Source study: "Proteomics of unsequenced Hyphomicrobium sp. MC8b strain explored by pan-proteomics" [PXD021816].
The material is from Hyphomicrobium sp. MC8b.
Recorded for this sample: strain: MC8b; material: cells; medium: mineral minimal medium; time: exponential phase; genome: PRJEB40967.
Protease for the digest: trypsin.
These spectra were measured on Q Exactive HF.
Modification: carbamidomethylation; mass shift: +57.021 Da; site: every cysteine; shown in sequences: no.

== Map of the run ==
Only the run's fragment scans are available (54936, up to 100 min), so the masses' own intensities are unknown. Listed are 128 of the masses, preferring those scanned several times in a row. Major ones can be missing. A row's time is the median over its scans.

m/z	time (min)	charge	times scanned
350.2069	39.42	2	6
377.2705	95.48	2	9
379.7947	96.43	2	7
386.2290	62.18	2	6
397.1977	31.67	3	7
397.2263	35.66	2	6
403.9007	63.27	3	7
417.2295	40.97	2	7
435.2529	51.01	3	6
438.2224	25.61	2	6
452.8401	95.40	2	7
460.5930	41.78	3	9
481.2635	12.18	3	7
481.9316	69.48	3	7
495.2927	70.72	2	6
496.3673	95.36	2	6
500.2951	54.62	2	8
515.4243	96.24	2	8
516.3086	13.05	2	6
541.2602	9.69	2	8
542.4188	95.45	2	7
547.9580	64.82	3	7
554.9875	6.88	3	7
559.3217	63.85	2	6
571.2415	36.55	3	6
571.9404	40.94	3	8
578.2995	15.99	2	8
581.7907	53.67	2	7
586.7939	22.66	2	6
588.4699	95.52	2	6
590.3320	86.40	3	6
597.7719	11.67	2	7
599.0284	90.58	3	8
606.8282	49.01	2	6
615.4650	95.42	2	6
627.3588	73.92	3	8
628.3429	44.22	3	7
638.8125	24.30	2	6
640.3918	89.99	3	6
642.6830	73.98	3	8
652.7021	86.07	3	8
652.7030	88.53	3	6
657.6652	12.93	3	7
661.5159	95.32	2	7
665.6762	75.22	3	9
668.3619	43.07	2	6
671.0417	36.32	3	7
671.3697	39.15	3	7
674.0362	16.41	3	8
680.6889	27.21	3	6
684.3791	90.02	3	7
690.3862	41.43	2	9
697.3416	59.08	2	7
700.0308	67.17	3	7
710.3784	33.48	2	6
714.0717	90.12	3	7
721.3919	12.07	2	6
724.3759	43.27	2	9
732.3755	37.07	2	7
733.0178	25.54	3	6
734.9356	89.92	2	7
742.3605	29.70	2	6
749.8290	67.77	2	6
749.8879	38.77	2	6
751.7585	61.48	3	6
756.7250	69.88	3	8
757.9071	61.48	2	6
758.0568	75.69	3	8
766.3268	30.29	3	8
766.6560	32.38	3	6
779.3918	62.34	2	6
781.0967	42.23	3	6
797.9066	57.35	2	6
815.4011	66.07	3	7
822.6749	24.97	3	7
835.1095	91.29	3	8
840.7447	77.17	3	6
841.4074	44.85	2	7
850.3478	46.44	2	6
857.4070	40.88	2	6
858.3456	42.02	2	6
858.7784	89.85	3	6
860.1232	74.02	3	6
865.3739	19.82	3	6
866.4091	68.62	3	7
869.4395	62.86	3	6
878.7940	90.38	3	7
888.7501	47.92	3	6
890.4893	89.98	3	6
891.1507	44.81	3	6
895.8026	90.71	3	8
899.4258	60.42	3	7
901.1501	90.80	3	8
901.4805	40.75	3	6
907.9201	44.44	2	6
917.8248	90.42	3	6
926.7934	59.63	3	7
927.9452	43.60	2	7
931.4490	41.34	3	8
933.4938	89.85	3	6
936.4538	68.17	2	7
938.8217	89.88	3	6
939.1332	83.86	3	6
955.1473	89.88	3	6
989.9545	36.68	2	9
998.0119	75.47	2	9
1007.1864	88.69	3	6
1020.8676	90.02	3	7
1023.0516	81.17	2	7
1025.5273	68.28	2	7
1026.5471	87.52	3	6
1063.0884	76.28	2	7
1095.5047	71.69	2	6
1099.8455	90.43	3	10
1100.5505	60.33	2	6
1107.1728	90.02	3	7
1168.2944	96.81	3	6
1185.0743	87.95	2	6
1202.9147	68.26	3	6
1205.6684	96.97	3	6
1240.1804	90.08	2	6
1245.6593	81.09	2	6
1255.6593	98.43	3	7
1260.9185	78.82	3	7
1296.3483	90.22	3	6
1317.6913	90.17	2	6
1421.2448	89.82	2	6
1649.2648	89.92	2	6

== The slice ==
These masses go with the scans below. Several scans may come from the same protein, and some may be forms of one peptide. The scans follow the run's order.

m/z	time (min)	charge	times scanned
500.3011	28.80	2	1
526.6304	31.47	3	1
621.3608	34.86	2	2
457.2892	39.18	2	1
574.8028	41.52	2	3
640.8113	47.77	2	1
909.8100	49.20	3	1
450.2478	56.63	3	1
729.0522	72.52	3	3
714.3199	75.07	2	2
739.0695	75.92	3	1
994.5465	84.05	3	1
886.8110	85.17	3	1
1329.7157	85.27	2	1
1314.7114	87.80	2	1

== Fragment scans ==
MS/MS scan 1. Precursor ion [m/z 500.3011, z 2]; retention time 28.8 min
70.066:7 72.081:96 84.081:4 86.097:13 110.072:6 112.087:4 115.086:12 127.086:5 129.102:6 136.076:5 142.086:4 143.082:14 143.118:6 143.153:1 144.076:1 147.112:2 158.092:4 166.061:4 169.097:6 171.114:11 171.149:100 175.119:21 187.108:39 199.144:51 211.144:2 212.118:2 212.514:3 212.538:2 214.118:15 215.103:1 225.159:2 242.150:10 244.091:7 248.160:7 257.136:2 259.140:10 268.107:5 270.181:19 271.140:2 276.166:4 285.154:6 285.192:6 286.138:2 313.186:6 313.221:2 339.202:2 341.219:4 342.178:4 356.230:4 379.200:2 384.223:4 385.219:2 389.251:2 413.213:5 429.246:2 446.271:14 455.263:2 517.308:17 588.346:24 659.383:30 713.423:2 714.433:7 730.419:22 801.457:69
Possible sequences:
* VVAAAAAGITR (99%)
Peak annotations: 175.119 -> y1; 276.166 -> y2; 389.251 -> y3; 446.271 -> y4; 517.308 -> y5; 588.346 -> y6; 659.383 -> y7; 730.419 -> y8; 801.457 -> y9; 199.144 -> b2; 270.181 -> b3; 341.219 -> b4; 158.092 -> y1-NH3; 259.140 -> y2-NH3; 429.246 -> y4-NH3; 171.149 -> a2; 313.221 -> a4; 115.086 -> int(AA-CO); 143.082 -> int(AA); 143.118 -> int(VA-CO); 171.114 -> int(VA); 214.118 -> int(AAA); 242.150 -> int(VAA); 271.140 -> int(AAAG); 285.154 -> int(AAAA); 313.186 -> int(VAAA); 72.081 -> V immonium; 86.097 -> L/I immonium; 112.087 -> R-NH3 immonium

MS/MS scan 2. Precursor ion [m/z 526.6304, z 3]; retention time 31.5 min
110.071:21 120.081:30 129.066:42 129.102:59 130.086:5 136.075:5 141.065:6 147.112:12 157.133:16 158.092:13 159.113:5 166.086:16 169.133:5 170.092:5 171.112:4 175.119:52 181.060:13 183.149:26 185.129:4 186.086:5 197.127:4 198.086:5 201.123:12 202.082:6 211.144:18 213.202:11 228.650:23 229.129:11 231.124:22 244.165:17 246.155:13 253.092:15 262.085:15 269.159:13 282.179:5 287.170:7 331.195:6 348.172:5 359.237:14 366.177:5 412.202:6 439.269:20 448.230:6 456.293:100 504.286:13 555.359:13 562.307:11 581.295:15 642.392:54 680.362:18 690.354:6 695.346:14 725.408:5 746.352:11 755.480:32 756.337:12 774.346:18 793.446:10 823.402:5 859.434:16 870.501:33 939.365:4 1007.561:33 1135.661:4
Possible sequences:
* GAGGSIKHDISVPIAR (99%)
Peak annotations: 175.119 -> y1; 246.155 -> y2; 359.237 -> y3; 456.293 -> y4; 228.650 -> y4++; 555.359 -> y5; 642.392 -> y6; 755.480 -> y7; 870.501 -> y8; 1007.561 -> y9; 504.286 -> y9++; 1135.661 -> y10; 725.408 -> y14++; 129.066 -> b2; 186.086 -> b3; 823.402 -> b9; 412.202 -> b9++; 229.129 -> y2-NH3; 439.269 -> y4-NH3; 158.092 -> a3; 157.133 -> int(IA-CO); 169.133 -> int(VP-CO); 183.149 -> int(PI-CO); 185.129 -> int(IA); 197.127 -> int(VP); 201.123 -> int(SI); 202.082 -> int(GGS); 211.144 -> int(PI); 253.092 -> int(HD); 282.179 -> int(PIA); 366.177 -> int(HDI); 110.071 -> H immonium

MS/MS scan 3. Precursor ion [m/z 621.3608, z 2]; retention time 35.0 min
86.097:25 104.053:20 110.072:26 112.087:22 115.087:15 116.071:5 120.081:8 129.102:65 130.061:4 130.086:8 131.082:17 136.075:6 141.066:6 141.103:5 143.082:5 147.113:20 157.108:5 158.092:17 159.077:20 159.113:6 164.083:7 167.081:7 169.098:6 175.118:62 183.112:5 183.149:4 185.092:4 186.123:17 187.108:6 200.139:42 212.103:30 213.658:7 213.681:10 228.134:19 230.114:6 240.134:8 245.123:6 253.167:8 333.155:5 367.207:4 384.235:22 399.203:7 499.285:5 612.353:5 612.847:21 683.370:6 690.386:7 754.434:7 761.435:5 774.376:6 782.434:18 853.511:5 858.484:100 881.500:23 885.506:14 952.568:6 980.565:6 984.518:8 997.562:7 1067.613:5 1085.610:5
Possible sequences: unidentified

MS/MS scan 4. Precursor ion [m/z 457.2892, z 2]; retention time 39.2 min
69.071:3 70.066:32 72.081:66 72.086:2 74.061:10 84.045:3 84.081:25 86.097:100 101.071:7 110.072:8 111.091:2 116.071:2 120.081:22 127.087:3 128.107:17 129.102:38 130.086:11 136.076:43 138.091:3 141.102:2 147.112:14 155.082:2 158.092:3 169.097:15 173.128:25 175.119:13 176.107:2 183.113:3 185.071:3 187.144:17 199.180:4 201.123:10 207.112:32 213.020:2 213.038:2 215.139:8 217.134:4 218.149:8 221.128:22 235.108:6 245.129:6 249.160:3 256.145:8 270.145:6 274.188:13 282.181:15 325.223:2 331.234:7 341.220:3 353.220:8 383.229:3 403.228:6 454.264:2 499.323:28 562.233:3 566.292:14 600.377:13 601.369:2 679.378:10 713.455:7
Possible sequences:
* VTITPAIAK (99%)
Peak annotations: 147.112 -> y1; 218.149 -> y2; 331.234 -> y3; 499.323 -> y5; 600.377 -> y6; 713.455 -> y7; 201.123 -> b2; 129.102 -> y1-H2O; 130.086 -> y1-NH3; 183.113 -> b2-H2O; 173.128 -> a2; 141.102 -> int(PA-CO); 169.097 -> int(PA); 187.144 -> int(TI-CO); 215.139 -> int(TI); 270.145 -> int(TPA); 282.181 -> int(PAI); 353.220 -> int(PAIA); 383.229 -> int(ITPA); 70.066 -> P immonium; 72.081 -> V immonium; 74.061 -> T immonium; 84.081 -> K-NH3 immonium; 86.097 -> L/I immonium

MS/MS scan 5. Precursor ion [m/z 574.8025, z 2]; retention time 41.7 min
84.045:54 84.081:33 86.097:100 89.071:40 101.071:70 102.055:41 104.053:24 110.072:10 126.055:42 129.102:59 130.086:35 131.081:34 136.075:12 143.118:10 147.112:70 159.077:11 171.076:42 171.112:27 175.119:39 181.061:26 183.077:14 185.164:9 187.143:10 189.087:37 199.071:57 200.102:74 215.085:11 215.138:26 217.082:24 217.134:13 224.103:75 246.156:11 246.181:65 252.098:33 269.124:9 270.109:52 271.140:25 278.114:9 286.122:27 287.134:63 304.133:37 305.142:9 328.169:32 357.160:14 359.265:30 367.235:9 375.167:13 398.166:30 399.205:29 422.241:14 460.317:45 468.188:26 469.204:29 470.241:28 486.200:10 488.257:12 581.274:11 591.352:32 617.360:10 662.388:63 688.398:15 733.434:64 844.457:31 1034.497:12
Possible sequences:
* ESAQAAMTLVK (99%)
Peak annotations: 147.112 -> y1; 246.181 -> y2; 359.265 -> y3; 460.317 -> y4; 591.352 -> y5; 662.388 -> y6; 733.434 -> y7; 217.082 -> b2; 129.102 -> y1-H2O; 130.086 -> y1-NH3; 844.457 -> y8-NH3; 422.241 -> y8-H2O++; 199.071 -> b2-H2O; 270.109 -> b3-H2O; 398.166 -> b4-H2O; 469.204 -> b5-H2O; 102.055 -> a1; 189.087 -> a2; 131.081 -> int(SA-CO); 159.077 -> int(SA); 187.143 -> int(TL-CO); 200.102 -> int(AQ); 215.138 -> int(TL); 269.124 -> int(SAQ-H2O); 271.140 -> int(AQA); 286.122 -> int(AMT-H2O); 287.134 -> int(SAQ); 304.133 -> int(AMT); 375.167 -> int(AAMT); 84.045 -> E-H2O immonium; 84.081 -> K-NH3 immonium; 86.097 -> L/I immonium; 101.071 -> Q immonium; 104.053 -> M immonium

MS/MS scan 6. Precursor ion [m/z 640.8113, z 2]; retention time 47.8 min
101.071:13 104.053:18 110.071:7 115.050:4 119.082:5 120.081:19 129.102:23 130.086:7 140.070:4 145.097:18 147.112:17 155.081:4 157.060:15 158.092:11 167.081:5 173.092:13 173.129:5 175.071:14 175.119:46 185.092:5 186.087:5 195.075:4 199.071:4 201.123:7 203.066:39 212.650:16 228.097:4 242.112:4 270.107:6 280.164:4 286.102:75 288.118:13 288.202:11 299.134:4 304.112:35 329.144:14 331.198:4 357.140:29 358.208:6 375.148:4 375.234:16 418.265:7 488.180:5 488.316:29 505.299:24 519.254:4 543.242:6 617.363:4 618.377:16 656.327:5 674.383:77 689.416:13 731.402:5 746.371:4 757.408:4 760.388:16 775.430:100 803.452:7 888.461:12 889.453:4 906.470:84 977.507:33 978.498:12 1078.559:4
Possible sequences:
* SDTAMTGEISLR (99%)
Peak annotations: 175.119 -> y1; 288.202 -> y2; 375.234 -> y3; 488.316 -> y4; 617.363 -> y5; 674.383 -> y6; 775.430 -> y7; 906.470 -> y8; 977.507 -> y9; 1078.559 -> y10; 203.066 -> b2; 304.112 -> b3; 375.148 -> b4; 158.092 -> y1-NH3; 358.208 -> y3-NH3; 888.461 -> y8-H2O; 286.102 -> b3-H2O; 357.140 -> b4-H2O; 488.180 -> b5-H2O; 175.071 -> a2; 145.097 -> int(TA-CO); 155.081 -> int(TA-H2O); 173.092 -> int(TA); 173.129 -> int(IS-CO); 201.123 -> int(IS); 270.107 -> int(DTA-H2O); 288.118 -> int(DTA); 104.053 -> M immonium

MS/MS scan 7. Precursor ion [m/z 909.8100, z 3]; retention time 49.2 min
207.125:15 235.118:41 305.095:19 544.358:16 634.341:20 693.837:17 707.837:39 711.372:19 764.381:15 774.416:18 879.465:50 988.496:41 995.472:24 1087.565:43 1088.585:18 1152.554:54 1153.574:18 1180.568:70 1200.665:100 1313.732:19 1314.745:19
Possible sequences:
* [Gln->pyro-Glu]-QDRAELLADNAPHILVVDDDQKIR (90%)
Peak annotations: 544.358 -> y4; 774.416 -> y6; 988.496 -> y8; 1087.565 -> y9; 1200.665 -> y10; 1313.732 -> y11; 995.472 -> b9; 1180.568 -> b11; 707.837 -> b13++; 764.381 -> b14++; 207.125 -> int(PH-CO); 235.118 -> int(PH); 1314.745 -> y11 isotope

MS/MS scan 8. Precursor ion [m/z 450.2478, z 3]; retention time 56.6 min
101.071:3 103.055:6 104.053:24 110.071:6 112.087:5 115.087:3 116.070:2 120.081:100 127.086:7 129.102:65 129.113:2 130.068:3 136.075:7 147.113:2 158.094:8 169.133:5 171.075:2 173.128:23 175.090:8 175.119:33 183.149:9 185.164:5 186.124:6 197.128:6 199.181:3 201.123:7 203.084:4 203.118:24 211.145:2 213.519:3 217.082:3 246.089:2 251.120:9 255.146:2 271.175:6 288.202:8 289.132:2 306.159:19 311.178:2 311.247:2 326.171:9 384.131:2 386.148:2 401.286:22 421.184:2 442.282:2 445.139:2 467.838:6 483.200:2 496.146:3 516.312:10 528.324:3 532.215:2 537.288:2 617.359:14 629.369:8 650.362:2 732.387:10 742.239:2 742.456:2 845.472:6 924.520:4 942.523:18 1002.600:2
Possible sequences:
* FMKPLDTDLIR (99%)
Peak annotations: 175.119 -> y1; 288.202 -> y2; 401.286 -> y3; 516.312 -> y4; 845.472 -> y7; 942.523 -> y8; 158.094 -> y1-NH3; 271.175 -> y2-NH3; 924.520 -> y8-H2O; 251.120 -> a2; 183.149 -> int(PL-CO); 211.145 -> int(PL); 217.082 -> int(DT); 326.171 -> int(PLD); 104.053 -> M immonium; 112.087 -> R-NH3 immonium; 120.081 -> F immonium; 129.113 -> R immonium

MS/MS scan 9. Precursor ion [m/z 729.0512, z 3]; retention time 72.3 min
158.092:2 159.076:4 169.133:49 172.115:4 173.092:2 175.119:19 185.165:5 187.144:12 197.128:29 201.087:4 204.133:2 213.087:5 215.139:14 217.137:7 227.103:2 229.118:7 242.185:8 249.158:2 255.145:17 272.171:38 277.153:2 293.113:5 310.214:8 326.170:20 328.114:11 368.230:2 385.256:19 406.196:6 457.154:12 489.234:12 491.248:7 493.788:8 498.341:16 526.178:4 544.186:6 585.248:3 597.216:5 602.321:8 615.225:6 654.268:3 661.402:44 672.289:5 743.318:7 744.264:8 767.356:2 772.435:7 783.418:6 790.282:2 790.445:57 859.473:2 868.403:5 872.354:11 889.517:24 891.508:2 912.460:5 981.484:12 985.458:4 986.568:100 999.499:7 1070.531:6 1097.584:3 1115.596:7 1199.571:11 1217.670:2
Possible sequences:
* ITIKPDDESAEPVEYLIPR (99%)
Peak annotations: 175.119 -> y1; 272.171 -> y2; 385.256 -> y3; 498.341 -> y4; 661.402 -> y5; 790.445 -> y6; 889.517 -> y7; 986.568 -> y8; 493.788 -> y8++; 1115.596 -> y9; 215.139 -> b2; 783.418 -> b7; 912.460 -> b8; 999.499 -> b9; 1070.531 -> b10; 1199.571 -> b11; 158.092 -> y1-NH3; 255.145 -> y2-NH3; 368.230 -> y3-NH3; 772.435 -> y6-H2O; 1097.584 -> y9-H2O; 197.128 -> b2-H2O; 310.214 -> b3-H2O; 981.484 -> b9-H2O; 491.248 -> b9-H2O++; 187.144 -> a2; 159.076 -> int(SA); 173.092 -> int(AE-CO); 201.087 -> int(AE); 213.087 -> int(PD); 227.103 -> int(EP); 229.118 -> int(VE); 242.185 -> int(IK); 249.158 -> int(YL-CO); 277.153 -> int(YL); 293.113 -> int(EY); 326.170 -> int(EPV); 328.114 -> int(PDD); 406.196 -> int(EYL); 457.154 -> int(PDDE); 489.234 -> int(PVEY); 544.186 -> int(PDDES); 602.321 -> int(PVEYL); 615.225 -> int(PDDESA)

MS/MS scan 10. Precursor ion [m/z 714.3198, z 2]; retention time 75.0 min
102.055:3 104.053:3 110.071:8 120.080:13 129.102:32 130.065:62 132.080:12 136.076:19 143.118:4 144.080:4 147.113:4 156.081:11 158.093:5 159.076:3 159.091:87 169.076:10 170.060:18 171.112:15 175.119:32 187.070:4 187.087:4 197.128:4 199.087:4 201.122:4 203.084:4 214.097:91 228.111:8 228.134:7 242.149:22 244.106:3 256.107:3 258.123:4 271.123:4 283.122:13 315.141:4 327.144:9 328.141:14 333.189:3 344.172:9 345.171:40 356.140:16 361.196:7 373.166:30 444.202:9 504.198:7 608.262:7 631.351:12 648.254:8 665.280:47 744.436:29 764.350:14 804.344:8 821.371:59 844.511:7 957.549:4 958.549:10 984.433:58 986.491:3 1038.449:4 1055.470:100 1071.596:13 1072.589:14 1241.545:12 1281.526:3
Possible sequences:
* WWAYGVGSCWR (99%)
Peak annotations: 175.119 -> y1; 361.196 -> y2; 608.262 -> y4; 665.280 -> y5; 764.350 -> y6; 821.371 -> y7; 984.433 -> y8; 1055.470 -> y9; 1241.545 -> y10; 373.166 -> b2; 444.202 -> b3; 158.093 -> y1-NH3; 344.172 -> y2-NH3; 504.198 -> y3-NH3; 648.254 -> y5-NH3; 804.344 -> y7-NH3; 1038.449 -> y9-NH3; 345.171 -> a2; 258.123 -> int(WA); 136.076 -> Y immonium; 159.091 -> W immonium

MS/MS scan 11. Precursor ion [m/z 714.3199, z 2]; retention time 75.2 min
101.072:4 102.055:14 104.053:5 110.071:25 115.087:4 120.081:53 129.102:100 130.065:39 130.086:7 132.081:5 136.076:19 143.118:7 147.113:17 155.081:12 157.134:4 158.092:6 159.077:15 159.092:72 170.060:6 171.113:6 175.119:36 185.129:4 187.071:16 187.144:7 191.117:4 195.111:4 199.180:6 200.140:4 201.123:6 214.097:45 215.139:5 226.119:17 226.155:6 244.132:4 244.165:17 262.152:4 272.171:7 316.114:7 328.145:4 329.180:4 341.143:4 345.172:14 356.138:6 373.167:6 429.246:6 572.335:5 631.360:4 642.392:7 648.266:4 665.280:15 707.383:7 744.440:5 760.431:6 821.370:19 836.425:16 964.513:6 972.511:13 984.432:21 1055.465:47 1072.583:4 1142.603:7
Same precursor as scan 10 and at about the same time. Shared peaks include scan 10's b2, y1, y5, y7, y8 and y9.
Possible sequences:
* WWAYGVGSCWR (98%)
Peak annotations: 175.119 -> y1; 665.280 -> y5; 821.370 -> y7; 984.432 -> y8; 1055.465 -> y9; 373.167 -> b2; 158.092 -> y1-NH3; 345.172 -> a2; 136.076 -> Y immonium; 159.092 -> W immonium

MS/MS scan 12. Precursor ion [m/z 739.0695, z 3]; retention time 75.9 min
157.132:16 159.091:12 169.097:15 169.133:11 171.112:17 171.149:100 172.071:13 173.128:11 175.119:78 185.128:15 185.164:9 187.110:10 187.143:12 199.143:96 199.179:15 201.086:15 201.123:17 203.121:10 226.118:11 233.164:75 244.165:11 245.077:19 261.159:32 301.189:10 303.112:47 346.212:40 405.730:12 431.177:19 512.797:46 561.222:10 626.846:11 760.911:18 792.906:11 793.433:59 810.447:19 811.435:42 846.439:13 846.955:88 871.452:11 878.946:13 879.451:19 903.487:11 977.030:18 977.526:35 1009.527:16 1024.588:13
Possible sequences:
* VVFIATANM[Oxidation]LDTIPGPLRDR (90%)
Peak annotations: 175.119 -> y1; 810.447 -> y7; 405.730 -> y7++; 1024.588 -> y9; 512.797 -> y9++; 626.846 -> y11++; 792.906 -> y14++; 878.946 -> y16++; 199.143 -> b2; 346.212 -> b3; 793.433 -> y7-NH3; 760.911 -> y14-CH4SO++; 846.955 -> y16-CH4SO++; 171.149 -> a2; 157.132 -> int(IA-CO); 185.128 -> int(IA); 233.164 -> int(FI-CO); 261.159 -> int(FI); 879.451 -> y16++ isotope

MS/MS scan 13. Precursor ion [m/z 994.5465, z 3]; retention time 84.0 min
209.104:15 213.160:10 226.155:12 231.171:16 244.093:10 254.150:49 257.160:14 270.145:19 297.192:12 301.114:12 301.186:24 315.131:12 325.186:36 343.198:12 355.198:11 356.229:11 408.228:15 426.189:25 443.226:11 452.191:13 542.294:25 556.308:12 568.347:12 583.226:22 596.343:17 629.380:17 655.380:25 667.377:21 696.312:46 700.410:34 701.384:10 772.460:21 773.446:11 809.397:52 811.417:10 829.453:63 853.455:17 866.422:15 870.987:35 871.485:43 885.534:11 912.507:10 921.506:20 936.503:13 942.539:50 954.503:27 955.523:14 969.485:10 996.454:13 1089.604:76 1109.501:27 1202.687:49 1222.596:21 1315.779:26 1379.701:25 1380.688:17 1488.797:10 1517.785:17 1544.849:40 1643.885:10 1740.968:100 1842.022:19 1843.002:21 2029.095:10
Possible sequences:
* TSVPGVATGLAWTPVGGDILFIEATRAPGK (90%)
Peak annotations: 301.186 -> y3; 629.380 -> y6; 700.410 -> y7; 829.453 -> y8; 942.539 -> y9; 1089.604 -> y10; 1202.687 -> y11; 1315.779 -> y12; 1544.849 -> y15; 1740.968 -> y17; 870.987 -> y17++; 1842.022 -> y18; 921.506 -> y18++; 355.198 -> y4-NH3; 912.507 -> y18-H2O++; 270.145 -> b3-H2O; 936.503 -> b11-H2O; 254.150 -> int(VPG); 325.186 -> int(PGVA); 343.198 -> int(ATGL); 871.485 -> y17++ isotope

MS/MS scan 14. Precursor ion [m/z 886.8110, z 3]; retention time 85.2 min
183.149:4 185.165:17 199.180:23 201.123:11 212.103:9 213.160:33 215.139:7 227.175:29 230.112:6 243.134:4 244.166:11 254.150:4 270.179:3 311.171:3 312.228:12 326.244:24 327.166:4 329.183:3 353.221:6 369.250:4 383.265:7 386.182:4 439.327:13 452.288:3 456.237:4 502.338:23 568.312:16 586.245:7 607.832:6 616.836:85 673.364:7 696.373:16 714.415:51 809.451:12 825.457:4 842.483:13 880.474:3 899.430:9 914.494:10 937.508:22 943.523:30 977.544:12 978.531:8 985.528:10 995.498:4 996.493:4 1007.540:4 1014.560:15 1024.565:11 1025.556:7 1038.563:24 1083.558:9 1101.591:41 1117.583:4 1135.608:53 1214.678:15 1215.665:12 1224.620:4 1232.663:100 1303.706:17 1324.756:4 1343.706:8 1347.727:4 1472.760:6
Possible sequences: unassigned

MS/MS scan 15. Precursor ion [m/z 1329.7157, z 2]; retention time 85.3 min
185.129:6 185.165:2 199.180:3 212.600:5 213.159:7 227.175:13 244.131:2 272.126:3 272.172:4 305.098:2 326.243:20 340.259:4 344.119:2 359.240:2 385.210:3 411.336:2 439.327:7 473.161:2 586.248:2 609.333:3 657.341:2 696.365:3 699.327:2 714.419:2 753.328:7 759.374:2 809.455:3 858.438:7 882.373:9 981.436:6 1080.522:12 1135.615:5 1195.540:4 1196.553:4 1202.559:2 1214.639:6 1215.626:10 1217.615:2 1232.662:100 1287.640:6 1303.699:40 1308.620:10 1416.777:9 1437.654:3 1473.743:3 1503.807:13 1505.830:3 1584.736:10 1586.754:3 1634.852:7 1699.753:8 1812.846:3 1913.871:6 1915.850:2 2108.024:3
Possible sequences: no confident match

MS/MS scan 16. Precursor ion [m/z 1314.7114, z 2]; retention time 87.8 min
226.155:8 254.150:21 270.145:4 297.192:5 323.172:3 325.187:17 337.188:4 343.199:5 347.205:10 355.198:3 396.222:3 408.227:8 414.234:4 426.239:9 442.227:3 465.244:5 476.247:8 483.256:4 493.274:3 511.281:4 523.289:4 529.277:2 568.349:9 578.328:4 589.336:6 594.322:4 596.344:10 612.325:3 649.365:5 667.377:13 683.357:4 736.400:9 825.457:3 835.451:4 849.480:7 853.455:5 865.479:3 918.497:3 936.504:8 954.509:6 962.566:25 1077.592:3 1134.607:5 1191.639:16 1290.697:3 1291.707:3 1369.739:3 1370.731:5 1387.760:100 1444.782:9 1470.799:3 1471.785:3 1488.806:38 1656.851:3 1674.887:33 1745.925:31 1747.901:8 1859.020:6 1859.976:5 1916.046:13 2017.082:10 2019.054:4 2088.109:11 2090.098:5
Relative to scan 13, this peptide measures about 353.21 Da lighter. Shifted by that mass: that scan's y7 to 347.205 (y3 here), y8 to 476.247 (y4 here), y9 to 589.336 (y5 here), y10 to 736.400 (y6 here), y11 to 849.480 (y7 here).
Possible sequences:
* TSVPGVATGLAWTPVGGDILFIEATR (99%)
Peak annotations: 347.205 -> y3; 476.247 -> y4; 589.336 -> y5; 736.400 -> y6; 849.480 -> y7; 962.566 -> y8; 1077.592 -> y9; 1134.607 -> y10; 1191.639 -> y11; 1290.697 -> y12; 1387.760 -> y13; 1488.806 -> y14; 1674.887 -> y15; 1745.925 -> y16; 1859.020 -> y17; 1916.046 -> y18; 2017.082 -> y19; 2088.109 -> y20; 442.227 -> b5; 612.325 -> b7; 954.509 -> b11; 1369.739 -> y13-H2O; 1370.731 -> y13-NH3; 1470.799 -> y14-H2O; 1471.785 -> y14-NH3; 1656.851 -> y15-H2O; 270.145 -> b3-H2O; 523.289 -> b6-H2O; 594.322 -> b7-H2O; 865.479 -> b10-H2O; 936.504 -> b11-H2O; 414.234 -> a5; 254.150 -> int(VPG); 325.187 -> int(PGVA); 343.199 -> int(ATGL); 355.198 -> int(TPVG); 483.256 -> int(PGVATG); 1291.707 -> y12 isotope

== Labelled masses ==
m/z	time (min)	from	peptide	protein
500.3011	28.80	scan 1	VVAAAAAGITR	lon
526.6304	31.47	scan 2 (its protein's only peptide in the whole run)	GAGGSIKHDISVPIAR	FAD linked oxidase (N0B951) (rests on one peptide)
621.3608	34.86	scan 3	unlabelled	-
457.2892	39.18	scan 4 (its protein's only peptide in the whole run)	VTITPAIAK	Peptidoglycan glycosyltransferase (A0A1I7N406) (rests on one peptide)
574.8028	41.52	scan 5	ESAQAAMTLVK	lon
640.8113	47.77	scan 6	SDTAMTGEISLR	lon
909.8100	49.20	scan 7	[Gln->pyro-Glu]-QDRAELLADNAPHILVVDDDQKIR	-
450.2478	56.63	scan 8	FMKPLDTDLIR	dxs
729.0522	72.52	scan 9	ITIKPDDESAEPVEYLIPR	-
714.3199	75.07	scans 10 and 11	WWAYGVGSCWR	-
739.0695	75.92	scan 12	VVFIATANM[Oxidation]LDTIPGPLRDR	lon
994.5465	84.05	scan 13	TSVPGVATGLAWTPVGGDILFIEATRAPGK	lon
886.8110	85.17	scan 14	unlabelled	-
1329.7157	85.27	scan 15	unlabelled	-
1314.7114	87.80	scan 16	TSVPGVATGLAWTPVGGDILFIEATR	lon

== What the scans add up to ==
- Scans 1, 5, 6, 12, 13 and 16: 6 peptides of Lon protease (lon, N0B9R5, Hyphomicrobium denitrificans). These scans cover residues 487-506, 613-642, 657-667, 720-731 and 744-754 of its 804 residues.